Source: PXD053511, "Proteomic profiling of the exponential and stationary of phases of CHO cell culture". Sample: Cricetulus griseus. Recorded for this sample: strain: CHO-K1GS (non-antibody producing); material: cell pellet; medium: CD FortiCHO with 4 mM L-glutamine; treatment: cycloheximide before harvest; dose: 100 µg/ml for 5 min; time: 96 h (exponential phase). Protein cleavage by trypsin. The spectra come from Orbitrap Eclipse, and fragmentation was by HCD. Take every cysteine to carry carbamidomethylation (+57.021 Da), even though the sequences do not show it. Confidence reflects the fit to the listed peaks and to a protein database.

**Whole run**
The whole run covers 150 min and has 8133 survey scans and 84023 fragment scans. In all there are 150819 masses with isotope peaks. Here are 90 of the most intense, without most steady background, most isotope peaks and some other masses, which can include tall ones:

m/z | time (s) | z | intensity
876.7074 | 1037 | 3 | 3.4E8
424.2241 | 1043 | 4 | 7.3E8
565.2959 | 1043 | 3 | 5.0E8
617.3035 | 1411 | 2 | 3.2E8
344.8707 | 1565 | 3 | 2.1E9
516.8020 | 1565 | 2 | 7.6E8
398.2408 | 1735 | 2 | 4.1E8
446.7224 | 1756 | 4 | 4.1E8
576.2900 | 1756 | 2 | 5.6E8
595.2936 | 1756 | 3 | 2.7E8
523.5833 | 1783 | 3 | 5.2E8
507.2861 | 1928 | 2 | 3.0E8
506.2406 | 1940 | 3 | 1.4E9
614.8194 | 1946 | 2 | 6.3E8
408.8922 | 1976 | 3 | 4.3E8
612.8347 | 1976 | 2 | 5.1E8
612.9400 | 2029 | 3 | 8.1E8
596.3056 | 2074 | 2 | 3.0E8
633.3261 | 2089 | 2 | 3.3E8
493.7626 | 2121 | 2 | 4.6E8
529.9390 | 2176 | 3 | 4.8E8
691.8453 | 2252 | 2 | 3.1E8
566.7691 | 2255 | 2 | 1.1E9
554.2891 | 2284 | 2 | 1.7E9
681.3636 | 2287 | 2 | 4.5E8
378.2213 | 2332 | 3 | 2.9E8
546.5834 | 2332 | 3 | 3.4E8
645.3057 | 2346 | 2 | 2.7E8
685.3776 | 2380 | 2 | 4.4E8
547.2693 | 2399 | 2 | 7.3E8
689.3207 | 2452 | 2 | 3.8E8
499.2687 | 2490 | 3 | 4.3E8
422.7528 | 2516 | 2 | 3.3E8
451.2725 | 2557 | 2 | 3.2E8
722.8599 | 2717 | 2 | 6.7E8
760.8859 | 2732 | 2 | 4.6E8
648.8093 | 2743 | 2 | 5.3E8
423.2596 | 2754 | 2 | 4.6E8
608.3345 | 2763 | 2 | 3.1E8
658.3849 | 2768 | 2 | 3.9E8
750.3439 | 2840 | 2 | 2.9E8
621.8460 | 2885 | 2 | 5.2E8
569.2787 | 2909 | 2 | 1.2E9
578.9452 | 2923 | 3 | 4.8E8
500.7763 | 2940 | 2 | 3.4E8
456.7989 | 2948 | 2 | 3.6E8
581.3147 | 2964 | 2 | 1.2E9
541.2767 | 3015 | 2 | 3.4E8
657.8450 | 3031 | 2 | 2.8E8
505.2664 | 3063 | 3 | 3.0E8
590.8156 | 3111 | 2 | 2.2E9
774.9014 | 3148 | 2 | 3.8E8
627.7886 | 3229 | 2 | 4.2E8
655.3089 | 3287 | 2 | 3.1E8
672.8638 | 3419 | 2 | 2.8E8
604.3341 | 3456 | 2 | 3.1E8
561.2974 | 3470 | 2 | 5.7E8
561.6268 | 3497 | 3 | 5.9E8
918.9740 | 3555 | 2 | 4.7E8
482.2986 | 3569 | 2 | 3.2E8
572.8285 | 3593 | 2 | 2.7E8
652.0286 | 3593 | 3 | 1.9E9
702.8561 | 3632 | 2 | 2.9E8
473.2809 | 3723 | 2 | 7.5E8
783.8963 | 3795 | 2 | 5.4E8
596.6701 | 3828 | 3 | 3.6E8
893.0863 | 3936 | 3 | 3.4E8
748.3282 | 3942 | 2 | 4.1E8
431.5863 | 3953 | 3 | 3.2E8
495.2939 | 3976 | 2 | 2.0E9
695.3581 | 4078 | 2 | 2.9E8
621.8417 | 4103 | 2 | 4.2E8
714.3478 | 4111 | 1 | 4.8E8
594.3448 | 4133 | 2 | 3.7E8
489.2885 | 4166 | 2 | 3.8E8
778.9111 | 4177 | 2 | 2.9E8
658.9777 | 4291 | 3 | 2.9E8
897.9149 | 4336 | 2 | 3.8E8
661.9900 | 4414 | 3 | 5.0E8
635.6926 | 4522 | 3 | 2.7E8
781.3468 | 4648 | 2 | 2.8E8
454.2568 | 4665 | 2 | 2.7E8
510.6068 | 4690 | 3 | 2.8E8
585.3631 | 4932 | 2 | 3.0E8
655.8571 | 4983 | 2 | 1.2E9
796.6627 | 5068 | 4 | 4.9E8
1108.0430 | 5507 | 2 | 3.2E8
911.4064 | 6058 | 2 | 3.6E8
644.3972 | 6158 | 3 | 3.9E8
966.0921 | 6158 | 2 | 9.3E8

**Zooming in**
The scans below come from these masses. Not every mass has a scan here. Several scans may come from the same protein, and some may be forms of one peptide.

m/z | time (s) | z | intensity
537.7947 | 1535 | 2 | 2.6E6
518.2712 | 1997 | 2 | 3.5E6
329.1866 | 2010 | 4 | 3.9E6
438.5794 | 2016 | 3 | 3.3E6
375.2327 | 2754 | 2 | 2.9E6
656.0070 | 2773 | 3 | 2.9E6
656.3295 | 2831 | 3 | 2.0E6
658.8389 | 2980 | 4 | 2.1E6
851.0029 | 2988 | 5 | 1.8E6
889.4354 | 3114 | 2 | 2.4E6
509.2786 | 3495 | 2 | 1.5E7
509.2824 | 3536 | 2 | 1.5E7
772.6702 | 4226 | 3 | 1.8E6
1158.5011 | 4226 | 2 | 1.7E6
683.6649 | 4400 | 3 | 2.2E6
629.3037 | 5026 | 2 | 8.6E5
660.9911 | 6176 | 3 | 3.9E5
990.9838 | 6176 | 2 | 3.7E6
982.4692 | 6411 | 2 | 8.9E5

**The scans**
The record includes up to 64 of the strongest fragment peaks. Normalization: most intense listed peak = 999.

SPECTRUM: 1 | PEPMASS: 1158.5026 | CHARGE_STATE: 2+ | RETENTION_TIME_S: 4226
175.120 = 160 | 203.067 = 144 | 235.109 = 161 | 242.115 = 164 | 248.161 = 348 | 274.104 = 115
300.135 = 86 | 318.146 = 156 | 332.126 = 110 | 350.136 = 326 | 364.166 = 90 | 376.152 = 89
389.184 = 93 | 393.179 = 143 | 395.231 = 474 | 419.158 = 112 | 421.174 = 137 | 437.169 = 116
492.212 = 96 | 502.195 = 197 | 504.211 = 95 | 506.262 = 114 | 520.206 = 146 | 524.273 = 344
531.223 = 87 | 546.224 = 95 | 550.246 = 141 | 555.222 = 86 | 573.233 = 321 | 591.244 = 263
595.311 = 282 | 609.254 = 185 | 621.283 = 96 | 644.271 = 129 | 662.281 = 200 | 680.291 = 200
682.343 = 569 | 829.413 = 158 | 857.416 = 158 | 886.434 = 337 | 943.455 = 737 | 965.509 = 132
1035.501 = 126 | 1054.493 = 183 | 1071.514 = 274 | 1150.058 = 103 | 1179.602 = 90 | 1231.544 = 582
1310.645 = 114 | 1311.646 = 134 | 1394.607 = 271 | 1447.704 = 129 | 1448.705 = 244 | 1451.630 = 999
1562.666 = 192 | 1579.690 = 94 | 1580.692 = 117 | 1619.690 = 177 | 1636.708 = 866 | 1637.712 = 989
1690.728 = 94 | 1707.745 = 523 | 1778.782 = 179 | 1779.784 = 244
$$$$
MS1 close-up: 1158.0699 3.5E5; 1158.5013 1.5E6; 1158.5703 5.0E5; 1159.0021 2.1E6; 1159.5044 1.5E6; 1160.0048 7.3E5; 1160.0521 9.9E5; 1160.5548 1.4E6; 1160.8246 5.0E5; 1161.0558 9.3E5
Best match: SDFSTAAGQGYCQGGFSAEFTK
Probability: 0.99
Other possibilities: none
Protein: Integrin alpha-5 (A0A8C2MM87)
Ion assignments: {"203.07": "b2", "235.11": "internal-FS", "248.16": "y2", "332.13": "b3-18", "350.14": "b3", "395.23": "y3", "419.16": "b4-18", "437.17": "b4", "506.26": "y4-18", "520.21": "b5-18", "524.27": "y4", "591.24": "b6-18", "595.31": "y5", "609.25": "b6", "662.28": "b7-18", "680.29": "b7", "682.34": "y6", "829.41": "y7", "886.43": "y8", "943.46": "y9", "1054.49": "y10-17", "1071.51": "y10", "1231.54": "y11", "1394.61": "y12", "1451.63": "y13", "1562.67": "y14-17", "1579.69": "y14", "1580.69": "y14+i", "1619.69": "y15-17", "1636.71": "y15", "1637.71": "y15+i", "1690.73": "y16-17", "1707.75": "y16", "1778.78": "y17", "1779.78": "y17+i"}

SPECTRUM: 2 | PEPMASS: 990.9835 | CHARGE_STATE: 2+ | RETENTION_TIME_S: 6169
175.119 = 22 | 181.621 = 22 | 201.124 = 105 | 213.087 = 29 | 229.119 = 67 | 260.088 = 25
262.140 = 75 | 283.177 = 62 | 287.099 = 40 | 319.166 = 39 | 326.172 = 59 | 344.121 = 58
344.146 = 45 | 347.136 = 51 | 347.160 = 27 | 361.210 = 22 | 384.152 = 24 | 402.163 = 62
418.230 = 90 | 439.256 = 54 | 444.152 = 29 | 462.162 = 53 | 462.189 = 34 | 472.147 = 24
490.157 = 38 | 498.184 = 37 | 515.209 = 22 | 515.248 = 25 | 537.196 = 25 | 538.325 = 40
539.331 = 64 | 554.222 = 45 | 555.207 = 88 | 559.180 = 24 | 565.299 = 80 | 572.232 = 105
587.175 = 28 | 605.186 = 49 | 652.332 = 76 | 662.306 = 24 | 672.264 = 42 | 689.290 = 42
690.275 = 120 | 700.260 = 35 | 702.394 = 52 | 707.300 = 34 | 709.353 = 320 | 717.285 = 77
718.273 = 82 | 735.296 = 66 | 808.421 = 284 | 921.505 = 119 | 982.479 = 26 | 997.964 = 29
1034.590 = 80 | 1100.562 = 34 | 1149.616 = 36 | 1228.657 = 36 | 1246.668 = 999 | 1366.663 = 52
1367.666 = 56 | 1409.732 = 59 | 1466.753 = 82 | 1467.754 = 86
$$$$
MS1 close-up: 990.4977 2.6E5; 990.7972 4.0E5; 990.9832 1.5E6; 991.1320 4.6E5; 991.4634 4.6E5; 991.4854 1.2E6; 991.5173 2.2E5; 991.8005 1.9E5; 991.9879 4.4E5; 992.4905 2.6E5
Best match: DLDGNGYPDLIVGSFGVDK
Probability: 0.99
Other possibilities: none
Protein: Integrin alpha-5 (A0A8C2MM87)
Ion assignments: {"201.12": "a2", "213.09": "internal-PD", "229.12": "b2", "262.14": "y2", "287.10": "internal-DGN", "326.17": "internal-PDL", "344.12": "internal-DGNG", "344.15": "b3", "361.21": "y3", "418.23": "y4", "439.26": "internal-PDLI", "498.18": "b5-17", "515.21": "b5", "538.33": "internal-PDLIV", "554.22": "b6-18", "555.21": "b6-17", "565.30": "y5", "572.23": "b6", "652.33": "y6", "707.30": "a7", "709.35": "y7", "717.29": "b7-18", "718.27": "b7-17", "735.30": "b7", "808.42": "y8", "921.51": "y9", "1034.59": "y10", "1149.62": "y11", "1228.66": "y12-18", "1246.67": "y12", "1409.73": "y13", "1466.75": "y14", "1467.75": "y14+i"}

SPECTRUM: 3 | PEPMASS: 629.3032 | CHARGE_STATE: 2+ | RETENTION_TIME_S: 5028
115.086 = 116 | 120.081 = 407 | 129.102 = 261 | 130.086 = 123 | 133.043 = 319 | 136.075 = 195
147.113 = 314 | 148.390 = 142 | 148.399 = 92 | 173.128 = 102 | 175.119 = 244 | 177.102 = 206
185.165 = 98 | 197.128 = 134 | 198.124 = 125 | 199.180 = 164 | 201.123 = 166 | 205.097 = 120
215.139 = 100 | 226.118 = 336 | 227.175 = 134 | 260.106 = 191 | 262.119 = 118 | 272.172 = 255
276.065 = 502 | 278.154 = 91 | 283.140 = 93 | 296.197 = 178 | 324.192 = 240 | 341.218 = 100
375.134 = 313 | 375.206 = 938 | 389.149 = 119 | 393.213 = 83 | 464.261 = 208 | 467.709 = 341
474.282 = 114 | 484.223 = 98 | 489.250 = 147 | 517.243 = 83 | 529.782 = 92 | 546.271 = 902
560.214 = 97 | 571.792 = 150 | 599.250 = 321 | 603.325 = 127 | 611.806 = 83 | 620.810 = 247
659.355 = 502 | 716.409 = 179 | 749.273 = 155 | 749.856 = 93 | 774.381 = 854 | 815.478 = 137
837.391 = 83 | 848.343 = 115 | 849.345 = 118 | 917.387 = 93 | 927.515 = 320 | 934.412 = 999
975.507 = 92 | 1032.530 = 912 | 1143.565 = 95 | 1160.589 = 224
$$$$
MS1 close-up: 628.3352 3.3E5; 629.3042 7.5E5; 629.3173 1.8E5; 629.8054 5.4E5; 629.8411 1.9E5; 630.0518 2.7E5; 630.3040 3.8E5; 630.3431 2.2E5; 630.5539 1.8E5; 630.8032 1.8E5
Best match: [-17.0265]-QLVCDLGNPMK
Probability: 0.99
Other possibilities: none
Protein: Integrin alpha-5 (A0A8C2MM87)
Ion assignments: {"129.10": "y1-18", "130.09": "y1-17", "133.04": "imm. C(cam)", "147.11": "y1", "197.13": "a2", "260.11": "internal-VC", "276.07": "internal-CD", "278.15": "y2", "296.20": "a3", "324.19": "b3", "375.13": "internal-VCD", "375.21": "y3", "389.15": "internal-CDL", "467.71": "y8(2+)", "484.22": "b4", "489.25": "y4", "517.24": "y9(2+)", "546.27": "y5", "599.25": "b5", "659.36": "y6", "774.38": "y7", "917.39": "y8-17", "934.41": "y8"}

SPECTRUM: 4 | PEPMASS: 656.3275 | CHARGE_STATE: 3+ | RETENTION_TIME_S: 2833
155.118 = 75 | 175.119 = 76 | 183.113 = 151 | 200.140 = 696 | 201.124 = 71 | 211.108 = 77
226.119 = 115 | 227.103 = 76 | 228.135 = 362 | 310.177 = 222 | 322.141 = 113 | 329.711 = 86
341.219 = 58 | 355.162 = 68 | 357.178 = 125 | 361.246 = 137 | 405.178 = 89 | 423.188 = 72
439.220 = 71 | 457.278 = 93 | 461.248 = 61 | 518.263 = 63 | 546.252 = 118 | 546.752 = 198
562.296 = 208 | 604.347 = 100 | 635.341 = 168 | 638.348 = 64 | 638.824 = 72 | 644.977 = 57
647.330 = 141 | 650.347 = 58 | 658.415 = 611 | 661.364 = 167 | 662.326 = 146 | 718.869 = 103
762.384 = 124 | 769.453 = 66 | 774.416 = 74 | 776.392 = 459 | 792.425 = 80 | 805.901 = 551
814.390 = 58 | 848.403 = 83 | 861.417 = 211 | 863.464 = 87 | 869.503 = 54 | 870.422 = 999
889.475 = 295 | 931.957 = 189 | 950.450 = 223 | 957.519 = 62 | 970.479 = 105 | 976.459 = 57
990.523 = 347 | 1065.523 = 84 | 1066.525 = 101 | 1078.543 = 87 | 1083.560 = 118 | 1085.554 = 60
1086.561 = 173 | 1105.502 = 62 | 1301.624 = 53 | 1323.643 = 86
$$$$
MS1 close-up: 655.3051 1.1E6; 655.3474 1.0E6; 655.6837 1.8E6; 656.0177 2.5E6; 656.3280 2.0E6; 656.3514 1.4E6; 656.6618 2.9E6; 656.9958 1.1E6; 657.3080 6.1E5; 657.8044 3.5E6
Best match: NLESSLSSAKGEEPVEYK
Probability: 0.99
Other possibilities: none
Protein: Integrin alpha-5 (A0A8C2MM87)
Ion assignments: {"183.11": "internal-SL-18", "200.14": "a2", "201.12": "internal-SL", "211.11": "b2-17", "227.10": "internal-EP", "228.14": "b2", "310.18": "y2", "357.18": "b3", "439.22": "y3", "635.34": "y5", "662.33": "y12(2+)", "718.87": "y13(2+)", "762.38": "y14(2+)", "805.90": "y15(2+)", "861.42": "y16-18(2+)", "870.42": "y16(2+)", "950.45": "y8", "1078.54": "y9", "1323.64": "y12"}
Probably co-isolated: KSQIFSTASDNQPTVTIK (3+, m/z 655.68): y3 361.25, b4 457.28, b5 604.35, y6 658.42, b7 792.43, b8 863.46, b10 1065.52

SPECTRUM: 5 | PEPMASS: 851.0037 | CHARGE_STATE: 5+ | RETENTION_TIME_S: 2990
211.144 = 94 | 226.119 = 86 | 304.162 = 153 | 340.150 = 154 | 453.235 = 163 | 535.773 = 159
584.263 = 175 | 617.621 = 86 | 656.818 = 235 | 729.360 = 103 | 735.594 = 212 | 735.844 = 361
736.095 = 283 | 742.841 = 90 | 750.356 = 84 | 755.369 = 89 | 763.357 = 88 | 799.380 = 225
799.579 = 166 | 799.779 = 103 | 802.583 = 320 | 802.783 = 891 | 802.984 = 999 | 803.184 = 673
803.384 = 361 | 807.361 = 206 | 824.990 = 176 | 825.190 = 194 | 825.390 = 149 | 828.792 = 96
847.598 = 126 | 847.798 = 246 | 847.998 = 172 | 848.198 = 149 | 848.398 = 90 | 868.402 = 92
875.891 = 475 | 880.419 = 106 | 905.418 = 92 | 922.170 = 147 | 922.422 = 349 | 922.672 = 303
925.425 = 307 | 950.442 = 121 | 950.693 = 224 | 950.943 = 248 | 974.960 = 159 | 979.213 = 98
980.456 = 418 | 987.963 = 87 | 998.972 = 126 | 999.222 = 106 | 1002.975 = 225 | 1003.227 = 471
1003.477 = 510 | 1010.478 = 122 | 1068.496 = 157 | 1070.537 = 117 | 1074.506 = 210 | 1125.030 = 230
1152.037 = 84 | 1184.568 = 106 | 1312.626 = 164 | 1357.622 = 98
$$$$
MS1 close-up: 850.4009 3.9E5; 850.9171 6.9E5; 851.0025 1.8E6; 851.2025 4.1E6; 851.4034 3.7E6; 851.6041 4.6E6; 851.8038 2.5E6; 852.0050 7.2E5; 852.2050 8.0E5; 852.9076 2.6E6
Best match: [+42.0106]-AEPLLSEHQHQPQTSNYTGAAVVHEEQNSDRPPGAEER
Probability: 0.90
Other possibilities: none
Protein: Hexamethylene bis-acetamide inducible 1 (Hexim1, G3HLM6)
Ion assignments: {"226.12": "internal-PGA", "304.16": "y2", "340.15": "b3", "453.24": "b4", "584.26": "y15(3+)", "656.82": "b11(2+)", "742.84": "y13(2+)", "750.36": "y21(3+)", "755.37": "y7", "802.58": "y36(5+)", "802.78": "y36(5+)+i", "802.98": "y36(5+)+2i", "803.18": "y36(5+)+3i", "807.36": "y14(2+)", "847.60": "prec-17(5+)", "847.80": "prec-17(5+)+i", "848.00": "prec-17(5+)+2i", "848.20": "prec-17(5+)+3i", "875.89": "y15(2+)", "905.42": "y25(3+)", "925.43": "y16(2+)", "974.96": "y17(2+)", "980.46": "y27(3+)", "1010.48": "y18(2+)", "1074.51": "y20(2+)", "1125.03": "y21(2+)", "1152.04": "b21(2+)", "1184.57": "b10", "1312.63": "b11", "1357.62": "y25(2+)"}

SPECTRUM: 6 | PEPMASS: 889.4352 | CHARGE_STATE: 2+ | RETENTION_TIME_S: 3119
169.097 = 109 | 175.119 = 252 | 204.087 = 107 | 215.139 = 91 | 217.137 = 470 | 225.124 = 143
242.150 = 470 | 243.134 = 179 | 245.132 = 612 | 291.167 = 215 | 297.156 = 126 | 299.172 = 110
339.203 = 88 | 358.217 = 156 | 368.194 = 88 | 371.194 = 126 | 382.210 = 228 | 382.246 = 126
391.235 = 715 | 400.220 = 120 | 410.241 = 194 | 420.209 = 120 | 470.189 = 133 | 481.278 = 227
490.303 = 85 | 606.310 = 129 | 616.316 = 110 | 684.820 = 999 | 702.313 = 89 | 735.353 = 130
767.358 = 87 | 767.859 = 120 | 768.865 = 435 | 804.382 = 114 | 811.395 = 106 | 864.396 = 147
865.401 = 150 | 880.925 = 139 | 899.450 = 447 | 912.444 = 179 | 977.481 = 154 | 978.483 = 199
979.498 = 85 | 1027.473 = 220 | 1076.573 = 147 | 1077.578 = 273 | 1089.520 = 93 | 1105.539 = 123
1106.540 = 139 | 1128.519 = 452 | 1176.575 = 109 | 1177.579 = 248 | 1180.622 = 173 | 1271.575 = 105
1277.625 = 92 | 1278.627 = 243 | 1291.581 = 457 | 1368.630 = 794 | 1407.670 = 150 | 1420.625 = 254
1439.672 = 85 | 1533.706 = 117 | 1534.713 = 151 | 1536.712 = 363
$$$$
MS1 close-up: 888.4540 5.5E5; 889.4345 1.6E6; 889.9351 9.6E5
Best match: LGAPAPGGEEPWGQQQR
Probability: 0.99
Other possibilities: none
Protein: Hexamethylene bis-acetamide inducible 1 (Hexim1, G3HLM6)
Ion assignments: {"175.12": "y1", "242.15": "b3", "297.16": "internal-GAPA", "339.20": "b4", "382.25": "a5", "410.24": "b5", "470.19": "internal-PGGEE", "616.32": "y5", "684.82": "y12(2+)", "768.87": "y14(2+)", "804.38": "y15(2+)", "880.93": "prec-17(2+)", "899.45": "y7", "1271.58": "y11", "1368.63": "y12", "1439.67": "y13", "1536.71": "y14"}

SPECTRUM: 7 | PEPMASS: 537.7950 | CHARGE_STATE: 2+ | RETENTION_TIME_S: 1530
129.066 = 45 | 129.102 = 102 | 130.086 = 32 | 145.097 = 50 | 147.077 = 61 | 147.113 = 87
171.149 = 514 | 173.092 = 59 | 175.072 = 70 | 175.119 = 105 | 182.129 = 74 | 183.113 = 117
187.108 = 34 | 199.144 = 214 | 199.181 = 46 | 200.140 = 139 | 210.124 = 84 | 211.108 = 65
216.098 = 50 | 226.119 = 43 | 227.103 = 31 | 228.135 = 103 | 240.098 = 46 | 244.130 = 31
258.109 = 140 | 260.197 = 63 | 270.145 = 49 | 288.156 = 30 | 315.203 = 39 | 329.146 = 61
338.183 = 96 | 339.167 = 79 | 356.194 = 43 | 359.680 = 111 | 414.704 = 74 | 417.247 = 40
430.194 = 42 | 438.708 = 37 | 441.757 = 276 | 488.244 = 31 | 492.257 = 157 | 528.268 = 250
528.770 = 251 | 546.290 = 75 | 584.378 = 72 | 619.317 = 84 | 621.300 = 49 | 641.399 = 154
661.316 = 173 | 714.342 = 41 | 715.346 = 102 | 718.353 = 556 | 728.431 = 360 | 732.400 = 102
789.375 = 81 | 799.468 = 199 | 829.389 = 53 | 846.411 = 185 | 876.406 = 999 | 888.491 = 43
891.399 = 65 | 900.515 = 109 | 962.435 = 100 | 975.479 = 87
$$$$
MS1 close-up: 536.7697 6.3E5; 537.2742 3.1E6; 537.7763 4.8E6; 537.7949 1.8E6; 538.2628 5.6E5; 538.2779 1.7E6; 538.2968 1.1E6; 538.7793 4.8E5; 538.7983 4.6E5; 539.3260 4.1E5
Best match: SSTASGPQVLK
Probability: 0.99
Other possibilities: none
Protein: Integrin alpha-5 (A0A8C2MM87)
Ion assignments: {"129.10": "y1-18", "130.09": "y1-17", "147.08": "a2", "147.11": "y1", "175.07": "b2", "216.10": "internal-ASG", "258.11": "b3-18", "260.20": "y2", "329.15": "b4-18", "441.76": "y9-18(2+)", "584.38": "y5", "641.40": "y6", "728.43": "y7", "799.47": "y8", "900.52": "y9"}
Probably co-isolated: VSGVITQGASR (2+, m/z 537.80): y1 175.12, b2 187.11, b3 244.13, y6 619.32, y7 732.40, y9 888.49

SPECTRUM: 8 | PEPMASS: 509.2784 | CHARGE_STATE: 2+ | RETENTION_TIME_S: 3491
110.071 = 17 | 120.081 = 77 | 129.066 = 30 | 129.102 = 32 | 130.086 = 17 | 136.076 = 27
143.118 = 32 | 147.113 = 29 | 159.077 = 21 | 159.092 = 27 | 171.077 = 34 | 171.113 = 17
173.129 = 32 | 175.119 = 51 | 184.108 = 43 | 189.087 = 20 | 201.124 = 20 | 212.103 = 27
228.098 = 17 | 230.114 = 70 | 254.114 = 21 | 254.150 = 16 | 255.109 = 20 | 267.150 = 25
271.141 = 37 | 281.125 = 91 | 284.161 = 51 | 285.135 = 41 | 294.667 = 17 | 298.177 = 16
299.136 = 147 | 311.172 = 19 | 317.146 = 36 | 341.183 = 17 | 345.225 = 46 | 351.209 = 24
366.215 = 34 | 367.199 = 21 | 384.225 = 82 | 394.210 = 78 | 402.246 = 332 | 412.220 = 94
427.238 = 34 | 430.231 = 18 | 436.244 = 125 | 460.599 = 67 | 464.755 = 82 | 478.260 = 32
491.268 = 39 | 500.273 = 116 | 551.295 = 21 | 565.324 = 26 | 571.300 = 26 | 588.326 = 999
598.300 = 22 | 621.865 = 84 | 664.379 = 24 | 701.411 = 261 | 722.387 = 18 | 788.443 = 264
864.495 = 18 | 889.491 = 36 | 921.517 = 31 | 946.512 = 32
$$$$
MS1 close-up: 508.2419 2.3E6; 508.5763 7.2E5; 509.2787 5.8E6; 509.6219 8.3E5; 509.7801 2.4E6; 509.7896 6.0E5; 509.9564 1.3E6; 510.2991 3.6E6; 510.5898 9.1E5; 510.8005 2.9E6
Best match: AGTSIWGGLR
Probability: 0.99
Other possibilities: none
Protein: Integrin alpha-5 (A0A8C2MM87)
Ion assignments: {"129.07": "b2", "143.12": "internal-GL-28", "159.08": "internal-GT", "159.09": "imm. W", "171.08": "internal-TS-18", "171.11": "internal-GL", "173.13": "internal-SI-28", "175.12": "y1", "189.09": "internal-TS", "201.12": "internal-SI", "212.10": "b3-18", "230.11": "b3", "294.67": "y5(2+)", "299.14": "b4-18", "317.15": "b4", "345.23": "y3", "351.21": "y6(2+)", "402.25": "y4", "412.22": "b5-18", "430.23": "b5", "436.24": "y8-18(2+)", "464.76": "y9-18(2+)", "500.27": "prec-18(2+)", "571.30": "y5-17", "588.33": "y5", "598.30": "b6-18", "701.41": "y6", "788.44": "y7", "889.49": "y8", "946.51": "y9"}

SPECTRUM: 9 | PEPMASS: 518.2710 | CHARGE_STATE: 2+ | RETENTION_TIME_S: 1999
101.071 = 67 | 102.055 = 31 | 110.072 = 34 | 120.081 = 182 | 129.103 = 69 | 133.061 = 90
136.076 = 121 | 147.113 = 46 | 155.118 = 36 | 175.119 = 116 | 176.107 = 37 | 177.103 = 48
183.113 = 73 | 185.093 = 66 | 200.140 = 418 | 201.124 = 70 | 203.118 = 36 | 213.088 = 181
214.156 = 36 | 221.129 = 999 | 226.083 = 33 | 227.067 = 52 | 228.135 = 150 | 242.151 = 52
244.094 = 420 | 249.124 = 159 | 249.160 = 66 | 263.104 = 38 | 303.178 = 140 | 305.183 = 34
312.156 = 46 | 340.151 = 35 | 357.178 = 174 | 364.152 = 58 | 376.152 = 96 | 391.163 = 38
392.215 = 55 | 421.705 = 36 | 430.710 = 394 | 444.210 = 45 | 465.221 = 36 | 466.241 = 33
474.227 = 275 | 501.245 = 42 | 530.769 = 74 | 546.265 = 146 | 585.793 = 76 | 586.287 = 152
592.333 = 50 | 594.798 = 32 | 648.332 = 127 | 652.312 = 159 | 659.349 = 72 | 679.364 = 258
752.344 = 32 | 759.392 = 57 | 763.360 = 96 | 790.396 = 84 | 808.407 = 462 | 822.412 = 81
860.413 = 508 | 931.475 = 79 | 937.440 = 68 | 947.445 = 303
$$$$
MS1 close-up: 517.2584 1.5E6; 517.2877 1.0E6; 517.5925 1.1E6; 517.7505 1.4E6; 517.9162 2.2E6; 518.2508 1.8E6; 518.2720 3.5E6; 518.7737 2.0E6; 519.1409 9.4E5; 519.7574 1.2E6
Against scan 4, the neutral mass is about 931.43 Da lighter. The peaks in common include that scan's b2 and b3. Moved by the same mass: that scan's y9 to 147.11 (y1 here), y12 to 392.22 (y4 here).
Best match: NLESSLSSAK
Probability: 0.99
Other possibilities: none
Protein: Integrin alpha-5 (A0A8C2MM87)
Ion assignments: {"102.06": "imm. E", "129.10": "y1-18", "147.11": "y1", "200.14": "a2", "201.12": "y2-17", "228.14": "b2", "305.18": "y3", "340.15": "b3-17", "357.18": "b3", "392.22": "y4", "444.21": "b4", "592.33": "y6", "679.36": "y7", "790.40": "y8-18", "808.41": "y8"}
Probably co-isolated: PDYLGADQR (2+, m/z 517.75): y1 175.12, b2 213.09, y2 303.18, b3 376.15, y5 546.27, y6 659.35, y7 822.41, y8 937.44

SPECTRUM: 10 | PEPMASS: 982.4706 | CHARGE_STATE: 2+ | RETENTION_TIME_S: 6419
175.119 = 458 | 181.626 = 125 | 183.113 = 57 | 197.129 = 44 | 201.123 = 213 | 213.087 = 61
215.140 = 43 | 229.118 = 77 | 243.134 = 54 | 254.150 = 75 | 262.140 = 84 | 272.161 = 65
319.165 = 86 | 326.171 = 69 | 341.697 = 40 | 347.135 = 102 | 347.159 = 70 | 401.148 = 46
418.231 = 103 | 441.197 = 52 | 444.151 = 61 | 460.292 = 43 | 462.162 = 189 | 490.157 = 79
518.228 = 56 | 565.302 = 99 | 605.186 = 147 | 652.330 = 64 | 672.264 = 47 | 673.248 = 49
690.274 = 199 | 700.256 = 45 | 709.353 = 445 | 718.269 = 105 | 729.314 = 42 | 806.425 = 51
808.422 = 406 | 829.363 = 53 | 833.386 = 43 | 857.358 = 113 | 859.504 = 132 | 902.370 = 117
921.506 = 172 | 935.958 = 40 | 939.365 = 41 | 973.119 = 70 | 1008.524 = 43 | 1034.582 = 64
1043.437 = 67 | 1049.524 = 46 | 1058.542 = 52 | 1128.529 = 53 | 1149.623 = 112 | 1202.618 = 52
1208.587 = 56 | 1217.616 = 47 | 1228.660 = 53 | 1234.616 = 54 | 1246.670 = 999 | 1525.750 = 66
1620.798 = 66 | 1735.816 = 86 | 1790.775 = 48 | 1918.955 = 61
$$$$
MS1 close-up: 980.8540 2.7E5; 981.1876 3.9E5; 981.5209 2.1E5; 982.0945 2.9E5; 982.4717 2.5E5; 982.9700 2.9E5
Against scan 2, the neutral mass is about 17.03 Da lighter. The peaks in common include that scan's y5, y6, y7, y8, y9, y10, y11 and y12. Moved by the same mass: scan 2's b7 to 718.27.
Best match: DLDGN[-17.0265]GYPDLIVGSFGVDK
Probability: 0.70
Other possibilities: none
Protein: Integrin alpha-5 (A0A8C2MM87), if the peptide is right
Ion assignments: {"201.12": "a2", "213.09": "internal-PD", "229.12": "b2", "262.14": "y2", "326.17": "internal-PDL", "418.23": "y4", "565.30": "y5", "652.33": "y6", "690.27": "a7", "700.26": "b7-18", "709.35": "y7", "718.27": "b7", "808.42": "y8", "921.51": "y9", "1034.58": "y10", "1043.44": "b10", "1149.62": "y11", "1228.66": "y12-18", "1246.67": "y12", "1620.80": "y16", "1735.82": "y17"}

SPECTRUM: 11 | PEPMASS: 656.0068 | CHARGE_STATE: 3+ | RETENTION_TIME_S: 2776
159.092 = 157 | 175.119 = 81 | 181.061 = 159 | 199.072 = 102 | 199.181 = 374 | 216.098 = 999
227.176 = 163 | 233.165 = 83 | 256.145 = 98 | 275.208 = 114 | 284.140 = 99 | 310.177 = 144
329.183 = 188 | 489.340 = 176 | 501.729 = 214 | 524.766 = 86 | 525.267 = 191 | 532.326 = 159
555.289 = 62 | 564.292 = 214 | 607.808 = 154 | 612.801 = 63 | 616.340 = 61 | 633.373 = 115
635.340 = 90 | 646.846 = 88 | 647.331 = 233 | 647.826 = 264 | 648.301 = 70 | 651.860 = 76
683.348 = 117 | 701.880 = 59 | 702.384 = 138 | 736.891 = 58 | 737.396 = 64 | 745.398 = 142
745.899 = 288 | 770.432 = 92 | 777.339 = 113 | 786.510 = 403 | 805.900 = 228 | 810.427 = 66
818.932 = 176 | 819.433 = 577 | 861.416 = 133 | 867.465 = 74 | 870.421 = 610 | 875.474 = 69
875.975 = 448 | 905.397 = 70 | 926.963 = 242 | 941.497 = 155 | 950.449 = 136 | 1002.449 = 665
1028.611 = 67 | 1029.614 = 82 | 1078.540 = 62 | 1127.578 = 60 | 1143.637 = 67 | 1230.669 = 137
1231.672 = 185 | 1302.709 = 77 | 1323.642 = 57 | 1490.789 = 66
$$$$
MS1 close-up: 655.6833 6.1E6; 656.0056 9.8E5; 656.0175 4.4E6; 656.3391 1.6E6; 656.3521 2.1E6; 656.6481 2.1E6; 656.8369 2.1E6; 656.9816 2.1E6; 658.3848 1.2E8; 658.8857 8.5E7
Best match: ILESSLSSAKGEEPVEYK
Probability: 0.90
Other possibilities: none
Protein: a variant or close relative of Integrin alpha-5 (A0A8C2MM87)
Ion assignments: {"199.18": "a2", "227.18": "b2", "310.18": "y2", "635.34": "y5", "805.90": "y15(2+)", "861.42": "y16-18(2+)", "870.42": "y16(2+)", "926.96": "y17(2+)", "950.45": "y8", "1078.54": "y9", "1323.64": "y12"}
Probably co-isolated: AGAGQVAQPWPQESEEQR (3+, m/z 656.65): y1 175.12, b7 555.29, b8 683.35, y6 777.34, y7 905.40, y8 1002.45

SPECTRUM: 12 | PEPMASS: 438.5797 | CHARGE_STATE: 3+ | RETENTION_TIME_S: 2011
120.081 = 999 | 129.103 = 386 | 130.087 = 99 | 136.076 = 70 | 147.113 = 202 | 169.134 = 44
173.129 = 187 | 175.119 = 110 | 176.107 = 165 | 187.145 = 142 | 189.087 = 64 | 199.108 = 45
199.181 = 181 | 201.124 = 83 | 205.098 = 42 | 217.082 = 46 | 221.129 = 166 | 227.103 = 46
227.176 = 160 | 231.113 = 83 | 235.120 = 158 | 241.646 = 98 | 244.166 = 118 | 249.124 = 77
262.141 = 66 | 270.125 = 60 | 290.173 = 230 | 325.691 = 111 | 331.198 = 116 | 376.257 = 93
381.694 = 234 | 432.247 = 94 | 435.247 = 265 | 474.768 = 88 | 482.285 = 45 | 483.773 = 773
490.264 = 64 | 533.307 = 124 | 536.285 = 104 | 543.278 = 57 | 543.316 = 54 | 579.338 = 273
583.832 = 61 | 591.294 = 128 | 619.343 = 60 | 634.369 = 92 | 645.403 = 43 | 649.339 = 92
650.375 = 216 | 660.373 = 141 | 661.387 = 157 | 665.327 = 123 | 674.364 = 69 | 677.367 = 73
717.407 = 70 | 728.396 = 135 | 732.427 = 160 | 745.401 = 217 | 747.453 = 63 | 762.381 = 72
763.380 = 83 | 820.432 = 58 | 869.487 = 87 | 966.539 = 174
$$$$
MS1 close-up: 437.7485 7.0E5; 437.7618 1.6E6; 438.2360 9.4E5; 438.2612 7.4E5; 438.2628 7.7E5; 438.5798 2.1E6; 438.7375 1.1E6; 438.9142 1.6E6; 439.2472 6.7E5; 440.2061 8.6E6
Best match: FTVPHLQDTKK
Probability: 0.99
Other possibilities: none
Protein: Integrin alpha-5 (A0A8C2MM87)
Ion assignments: {"120.08": "imm. F", "129.10": "y1-18", "130.09": "y1-17", "147.11": "y1", "221.13": "a2", "231.11": "b2-18", "249.12": "b2", "376.26": "y3", "435.25": "y7(2+)", "474.77": "y8-18(2+)", "483.77": "y8(2+)", "533.31": "y9(2+)", "583.83": "y10(2+)", "591.29": "internal-PHLQD", "619.34": "y5", "732.43": "y6", "869.49": "y7", "966.54": "y8"}

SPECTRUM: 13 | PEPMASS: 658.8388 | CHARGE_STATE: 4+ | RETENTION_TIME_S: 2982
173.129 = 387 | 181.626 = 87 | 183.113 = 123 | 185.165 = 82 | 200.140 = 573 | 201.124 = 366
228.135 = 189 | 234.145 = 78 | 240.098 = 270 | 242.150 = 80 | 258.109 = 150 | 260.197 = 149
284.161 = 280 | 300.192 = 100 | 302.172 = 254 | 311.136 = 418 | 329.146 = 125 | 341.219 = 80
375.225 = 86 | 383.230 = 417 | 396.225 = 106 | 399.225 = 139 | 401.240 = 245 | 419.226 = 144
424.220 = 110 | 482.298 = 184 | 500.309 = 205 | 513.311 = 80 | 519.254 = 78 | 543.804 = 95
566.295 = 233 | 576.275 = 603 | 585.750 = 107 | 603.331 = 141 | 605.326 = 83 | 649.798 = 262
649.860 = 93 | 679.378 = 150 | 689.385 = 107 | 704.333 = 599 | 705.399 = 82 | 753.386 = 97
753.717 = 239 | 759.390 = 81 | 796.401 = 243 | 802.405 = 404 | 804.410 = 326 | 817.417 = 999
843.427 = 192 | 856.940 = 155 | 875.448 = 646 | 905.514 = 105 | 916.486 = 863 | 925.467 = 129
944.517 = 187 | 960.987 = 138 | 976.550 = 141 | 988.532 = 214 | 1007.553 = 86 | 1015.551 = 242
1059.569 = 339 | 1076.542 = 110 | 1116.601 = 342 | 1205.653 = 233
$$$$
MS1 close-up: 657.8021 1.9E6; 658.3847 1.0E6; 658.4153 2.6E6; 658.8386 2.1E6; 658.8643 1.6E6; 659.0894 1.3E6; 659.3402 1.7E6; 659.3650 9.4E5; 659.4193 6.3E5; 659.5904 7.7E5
Best match: NLEQQVAHGQQGHPTASAVLFGQSK
Probability: 0.90
Other possibilities: none
Protein: PAX-interacting protein 1 (A0A8C2MJM1)
Ion assignments: {"200.14": "a2", "228.14": "b2", "234.15": "y2", "419.23": "y4", "566.30": "y5", "603.33": "y12(2+)", "679.38": "y6", "759.39": "y22(3+)", "802.41": "y23(3+)", "856.94": "y17(2+)", "925.47": "y18(2+)", "960.99": "y19(2+)", "1007.55": "y10", "1205.65": "y12"}
Probably co-isolated: SITVVLQGENTR (2+, m/z 658.86): b2 201.12, b3 302.17, b4 401.24, b5 500.31, y4 519.25, y5 576.28, y6 704.33, y7 817.42, y8 916.49, y9 1015.55, y10 1116.60

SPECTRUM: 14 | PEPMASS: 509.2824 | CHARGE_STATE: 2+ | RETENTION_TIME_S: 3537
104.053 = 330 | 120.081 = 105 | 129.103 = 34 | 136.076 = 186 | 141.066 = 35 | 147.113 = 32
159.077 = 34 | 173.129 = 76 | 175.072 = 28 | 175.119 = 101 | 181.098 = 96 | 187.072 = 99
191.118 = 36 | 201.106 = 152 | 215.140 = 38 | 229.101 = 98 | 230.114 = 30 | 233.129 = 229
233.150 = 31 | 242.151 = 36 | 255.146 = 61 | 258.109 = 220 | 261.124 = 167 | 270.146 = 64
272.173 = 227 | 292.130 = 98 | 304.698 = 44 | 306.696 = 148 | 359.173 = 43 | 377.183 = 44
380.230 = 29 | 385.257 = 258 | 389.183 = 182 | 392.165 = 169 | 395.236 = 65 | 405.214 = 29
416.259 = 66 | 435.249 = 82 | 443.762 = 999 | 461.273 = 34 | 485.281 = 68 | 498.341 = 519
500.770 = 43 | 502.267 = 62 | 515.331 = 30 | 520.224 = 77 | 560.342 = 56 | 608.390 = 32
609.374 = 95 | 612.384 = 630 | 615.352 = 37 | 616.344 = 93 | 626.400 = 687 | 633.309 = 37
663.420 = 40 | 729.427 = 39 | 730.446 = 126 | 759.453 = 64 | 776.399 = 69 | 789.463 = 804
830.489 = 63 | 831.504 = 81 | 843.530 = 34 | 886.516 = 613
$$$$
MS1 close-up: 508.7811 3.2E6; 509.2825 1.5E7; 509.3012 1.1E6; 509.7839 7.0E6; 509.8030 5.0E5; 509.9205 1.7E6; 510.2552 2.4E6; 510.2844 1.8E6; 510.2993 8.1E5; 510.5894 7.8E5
Best match: MPYQILPR
Probability: 0.99
Other possibilities: none
Protein: Integrin alpha-5 (A0A8C2MM87)
Ion assignments: {"104.05": "imm. M", "136.08": "imm. Y", "175.12": "y1", "201.11": "a2", "229.10": "b2", "233.13": "internal-PY-28", "242.15": "internal-QI", "255.15": "y2-17", "261.12": "internal-PY", "272.17": "y2", "292.13": "internal-YQ", "385.26": "y3", "389.18": "internal-PYQ", "392.17": "b3", "395.24": "y6(2+)", "405.21": "internal-YQI", "435.25": "y7-17(2+)", "443.76": "y7(2+)", "498.34": "y4", "500.77": "prec-17(2+)", "502.27": "internal-PYQI", "520.22": "b4", "609.37": "y5-17", "615.35": "internal-PYQIL", "626.40": "y5", "633.31": "b5", "789.46": "y6", "886.52": "y7"}
Probably co-isolated: ADAFPQVLR (2+, m/z 508.78): b2 187.07, b3 258.11, y4 515.33, y5 612.38, y6 759.45, y7 830.49

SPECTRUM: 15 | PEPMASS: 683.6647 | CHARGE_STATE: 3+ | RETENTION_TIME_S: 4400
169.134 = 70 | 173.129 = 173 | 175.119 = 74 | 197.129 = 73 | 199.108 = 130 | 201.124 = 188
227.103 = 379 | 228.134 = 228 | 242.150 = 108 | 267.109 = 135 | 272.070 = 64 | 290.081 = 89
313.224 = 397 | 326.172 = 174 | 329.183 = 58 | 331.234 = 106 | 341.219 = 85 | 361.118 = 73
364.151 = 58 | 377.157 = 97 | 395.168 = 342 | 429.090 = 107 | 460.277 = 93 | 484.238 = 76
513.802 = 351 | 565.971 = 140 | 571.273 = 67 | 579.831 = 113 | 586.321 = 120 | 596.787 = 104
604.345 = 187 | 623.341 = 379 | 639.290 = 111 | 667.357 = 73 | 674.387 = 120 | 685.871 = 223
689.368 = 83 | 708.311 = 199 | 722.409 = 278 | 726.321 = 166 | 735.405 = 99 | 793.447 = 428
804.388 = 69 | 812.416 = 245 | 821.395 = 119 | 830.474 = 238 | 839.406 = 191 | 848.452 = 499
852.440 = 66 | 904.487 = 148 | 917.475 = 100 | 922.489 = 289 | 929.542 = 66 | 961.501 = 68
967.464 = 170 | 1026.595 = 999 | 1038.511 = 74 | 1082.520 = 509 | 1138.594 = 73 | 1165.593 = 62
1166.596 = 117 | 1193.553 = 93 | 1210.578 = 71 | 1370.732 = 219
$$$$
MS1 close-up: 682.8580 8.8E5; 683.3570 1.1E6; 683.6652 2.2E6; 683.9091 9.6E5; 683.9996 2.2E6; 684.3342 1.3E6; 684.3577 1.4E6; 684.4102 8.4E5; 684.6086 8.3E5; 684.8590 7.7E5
Best match: EHQPFSLQCEAVYEALK
Probability: 0.99
Other possibilities: none
Protein: Integrin alpha-5 (A0A8C2MM87)
Ion assignments: {"267.11": "b2", "313.22": "y3-18", "331.23": "y3", "361.12": "internal-CEA", "364.15": "internal-YEA", "377.16": "b3-18", "395.17": "b3", "460.28": "y4", "484.24": "b8(2+)", "596.79": "y10-18(2+)", "623.34": "y5", "639.29": "b5", "708.31": "b6-18", "722.41": "y6", "726.32": "b6", "793.45": "y7", "821.40": "b7-18", "839.41": "b7", "904.49": "y8-18", "922.49": "y8", "967.46": "b8", "1082.52": "y9", "1193.55": "y10-17", "1210.58": "y10"}
Probably co-isolated: GALSKEPEPEPEVPDIKLDWQEVK (4+, m/z 684.11): b3 242.15, b4 329.18, b6 586.32, y6 804.39, b8 812.42, y7 917.48, b10 1038.51, y11 1370.73

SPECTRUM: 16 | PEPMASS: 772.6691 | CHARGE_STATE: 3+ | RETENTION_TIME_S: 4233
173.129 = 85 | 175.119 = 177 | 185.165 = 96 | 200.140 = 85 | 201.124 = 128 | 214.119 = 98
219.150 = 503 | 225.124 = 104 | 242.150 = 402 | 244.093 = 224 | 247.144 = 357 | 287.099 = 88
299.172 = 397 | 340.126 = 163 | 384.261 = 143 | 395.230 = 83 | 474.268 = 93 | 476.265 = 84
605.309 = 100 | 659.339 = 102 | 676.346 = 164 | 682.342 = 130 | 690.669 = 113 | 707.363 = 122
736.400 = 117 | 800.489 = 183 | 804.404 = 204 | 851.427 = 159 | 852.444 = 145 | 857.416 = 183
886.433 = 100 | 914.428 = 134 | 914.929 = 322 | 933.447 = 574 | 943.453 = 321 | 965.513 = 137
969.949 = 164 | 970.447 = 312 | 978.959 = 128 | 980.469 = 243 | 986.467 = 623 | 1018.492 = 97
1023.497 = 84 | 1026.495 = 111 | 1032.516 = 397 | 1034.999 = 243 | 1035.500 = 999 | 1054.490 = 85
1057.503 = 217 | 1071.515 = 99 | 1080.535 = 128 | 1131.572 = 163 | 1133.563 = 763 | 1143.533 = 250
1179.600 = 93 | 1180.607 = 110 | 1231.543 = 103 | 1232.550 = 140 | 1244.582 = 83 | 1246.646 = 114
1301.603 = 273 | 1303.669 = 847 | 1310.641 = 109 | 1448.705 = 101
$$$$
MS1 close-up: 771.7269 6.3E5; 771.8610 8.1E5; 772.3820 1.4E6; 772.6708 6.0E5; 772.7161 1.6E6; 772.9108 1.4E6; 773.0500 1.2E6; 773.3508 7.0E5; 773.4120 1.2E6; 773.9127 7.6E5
The same neutral mass as scan 1, at another charge and at about the same time. The peaks in common include that scan's y3, y6, y8, y9, y10 and y11.
Best match: SDFSTAAGQGYCQGGFSAEFTK
Probability: 0.90
Other possibilities: none
Protein: Integrin alpha-5 (A0A8C2MM87)
Ion assignments: {"395.23": "y3", "682.34": "y6", "886.43": "y8", "943.45": "y9", "1054.49": "y10-17", "1071.52": "y10", "1231.54": "y11", "1232.55": "y11+i"}
Probably co-isolated: IQGLTVEQAEAVMR (2+, m/z 772.91): y1 175.12, b2 242.15, b3 299.17, y4 476.27, y5 605.31, y6 676.35, y7 804.40, y8 933.45, y9 1032.52, y10 1133.56, y11 1246.65, y12 1303.67

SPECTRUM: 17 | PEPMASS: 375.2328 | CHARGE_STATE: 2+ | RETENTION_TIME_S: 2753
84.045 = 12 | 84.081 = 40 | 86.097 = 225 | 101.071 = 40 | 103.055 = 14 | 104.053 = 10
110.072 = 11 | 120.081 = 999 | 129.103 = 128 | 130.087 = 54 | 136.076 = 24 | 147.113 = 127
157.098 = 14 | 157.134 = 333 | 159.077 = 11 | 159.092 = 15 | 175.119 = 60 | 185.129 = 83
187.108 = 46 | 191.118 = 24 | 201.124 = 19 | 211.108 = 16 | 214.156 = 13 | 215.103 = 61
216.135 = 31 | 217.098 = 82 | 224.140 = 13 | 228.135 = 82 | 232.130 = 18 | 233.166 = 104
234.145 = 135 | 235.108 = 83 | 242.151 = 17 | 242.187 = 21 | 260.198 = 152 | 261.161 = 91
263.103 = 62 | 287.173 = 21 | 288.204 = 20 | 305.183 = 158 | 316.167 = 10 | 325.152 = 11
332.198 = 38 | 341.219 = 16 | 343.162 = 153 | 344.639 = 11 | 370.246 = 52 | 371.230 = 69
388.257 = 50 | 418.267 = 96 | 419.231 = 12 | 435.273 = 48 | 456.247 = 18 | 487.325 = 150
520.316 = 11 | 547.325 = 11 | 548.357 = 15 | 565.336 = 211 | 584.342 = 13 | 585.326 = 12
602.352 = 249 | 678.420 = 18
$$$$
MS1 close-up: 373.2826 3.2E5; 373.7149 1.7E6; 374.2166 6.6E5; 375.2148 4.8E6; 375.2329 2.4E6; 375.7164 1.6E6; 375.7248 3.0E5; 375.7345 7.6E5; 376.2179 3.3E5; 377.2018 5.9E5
Best match: ALFLASK
Probability: 0.98
Other possibilities: none
Protein: Integrin alpha-5 (A0A8C2MM87)
Ion assignments: {"84.08": "imm. K-17", "86.10": "imm. L/I", "120.08": "imm. F", "129.10": "y1-18", "130.09": "y1-17", "147.11": "y1", "157.13": "a2", "159.08": "internal-AS", "185.13": "b2", "201.12": "y4-17(2+)", "216.14": "y2-18", "233.17": "internal-LF-28", "234.15": "y2", "261.16": "internal-LF", "287.17": "y3-18", "305.18": "y3", "332.20": "b3", "418.27": "y4", "419.23": "internal-FLAS", "547.33": "y5-18", "565.34": "y5", "678.42": "y6"}

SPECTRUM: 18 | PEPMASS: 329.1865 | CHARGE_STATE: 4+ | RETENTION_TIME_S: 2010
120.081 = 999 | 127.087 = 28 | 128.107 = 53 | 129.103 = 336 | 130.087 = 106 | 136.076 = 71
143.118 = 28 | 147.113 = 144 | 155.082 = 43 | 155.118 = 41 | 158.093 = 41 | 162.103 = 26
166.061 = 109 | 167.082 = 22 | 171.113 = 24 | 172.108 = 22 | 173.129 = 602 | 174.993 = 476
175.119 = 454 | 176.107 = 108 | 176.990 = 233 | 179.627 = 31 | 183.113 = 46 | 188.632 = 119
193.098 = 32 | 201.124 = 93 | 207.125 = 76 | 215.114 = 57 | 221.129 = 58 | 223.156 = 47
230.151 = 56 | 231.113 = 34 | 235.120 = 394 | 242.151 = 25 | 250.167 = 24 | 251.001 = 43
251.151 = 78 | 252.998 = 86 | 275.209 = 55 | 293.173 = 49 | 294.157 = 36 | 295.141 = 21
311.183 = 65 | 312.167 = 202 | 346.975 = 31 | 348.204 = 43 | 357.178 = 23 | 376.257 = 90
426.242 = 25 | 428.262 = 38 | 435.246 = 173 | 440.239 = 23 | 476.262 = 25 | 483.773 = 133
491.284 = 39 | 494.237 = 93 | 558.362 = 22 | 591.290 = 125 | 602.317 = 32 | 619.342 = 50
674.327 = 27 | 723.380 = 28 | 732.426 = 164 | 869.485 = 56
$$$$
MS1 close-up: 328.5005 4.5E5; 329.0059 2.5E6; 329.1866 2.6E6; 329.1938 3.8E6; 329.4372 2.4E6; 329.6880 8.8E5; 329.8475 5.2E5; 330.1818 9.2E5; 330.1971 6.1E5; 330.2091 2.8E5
The same neutral mass as scan 12, in a different charge state and at about the same time. Shared peaks include that scan's y1, y3, y5, y6, y7, y7(2+) and y8(2+).
Best match: FTVPHLQDTKK
Probability: 0.99
Other possibilities: none
Protein: Integrin alpha-5 (A0A8C2MM87)
Ion assignments: {"120.08": "imm. F", "129.10": "y1-18", "130.09": "y1-17", "147.11": "y1", "179.63": "y3-18(2+)", "188.63": "y3(2+)", "221.13": "a2", "231.11": "b2-18", "275.21": "y2", "348.20": "internal-PHL", "357.18": "internal-LQD", "376.26": "y3", "426.24": "y7-18(2+)", "435.25": "y7(2+)", "476.26": "internal-PHLQ", "483.77": "y8(2+)", "491.28": "y4", "494.24": "internal-HLQD", "591.29": "internal-PHLQD", "602.32": "y5-17", "619.34": "y5", "732.43": "y6", "869.49": "y7"}

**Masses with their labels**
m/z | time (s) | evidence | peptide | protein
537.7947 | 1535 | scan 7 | SSTASGPQVLK | Integrin alpha-5 (A0A8C2MM87)
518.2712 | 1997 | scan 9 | NLESSLSSAK | Integrin alpha-5 (A0A8C2MM87)
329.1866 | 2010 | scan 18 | FTVPHLQDTKK | Integrin alpha-5 (A0A8C2MM87)
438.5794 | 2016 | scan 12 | FTVPHLQDTKK | Integrin alpha-5 (A0A8C2MM87)
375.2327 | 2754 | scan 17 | ALFLASK | Integrin alpha-5 (A0A8C2MM87)
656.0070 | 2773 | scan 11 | ILESSLSSAKGEEPVEYK | a variant or close relative of Integrin alpha-5 (A0A8C2MM87)
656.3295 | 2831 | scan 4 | NLESSLSSAKGEEPVEYK | Integrin alpha-5 (A0A8C2MM87)
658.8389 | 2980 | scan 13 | NLEQQVAHGQQGHPTASAVLFGQSK | PAX-interacting protein 1 (A0A8C2MJM1)
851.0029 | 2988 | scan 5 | [+42.0106]-AEPLLSEHQHQPQTSNYTGAAVVHEEQNSDRPPGAEER | Hexim1
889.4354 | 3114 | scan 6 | LGAPAPGGEEPWGQQQR | Hexim1
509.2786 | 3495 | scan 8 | AGTSIWGGLR | Integrin alpha-5 (A0A8C2MM87)
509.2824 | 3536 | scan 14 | MPYQILPR | Integrin alpha-5 (A0A8C2MM87)
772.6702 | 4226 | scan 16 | SDFSTAAGQGYCQGGFSAEFTK | Integrin alpha-5 (A0A8C2MM87)
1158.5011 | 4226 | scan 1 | SDFSTAAGQGYCQGGFSAEFTK | Integrin alpha-5 (A0A8C2MM87)
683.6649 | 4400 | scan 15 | EHQPFSLQCEAVYEALK | Integrin alpha-5 (A0A8C2MM87)
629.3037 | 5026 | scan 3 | [-17.0265]-QLVCDLGNPMK | Integrin alpha-5 (A0A8C2MM87)
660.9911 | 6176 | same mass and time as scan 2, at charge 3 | DLDGNGYPDLIVGSFGVDK | Integrin alpha-5 (A0A8C2MM87)
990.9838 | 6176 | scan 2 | DLDGNGYPDLIVGSFGVDK | Integrin alpha-5 (A0A8C2MM87)
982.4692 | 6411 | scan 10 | DLDGN[-17.0265]GYPDLIVGSFGVDK (uncertain) | Integrin alpha-5 (A0A8C2MM87), if the peptide is right

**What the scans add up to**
- Scans 1, 2, 3, 4, 7, 8, 9, 11, 12, 14, 15, 16, 17 and 18: 12 peptides of Integrin alpha-5 (A0A8C2MM87) or of its close relatives. Scan 10 may belong here too.
- Scans 5 and 6: 2 peptides of Hexamethylene bis-acetamide inducible 1 (Hexim1, G3HLM6). These scans cover residues 2-39 and 127-143 of its 356 residues.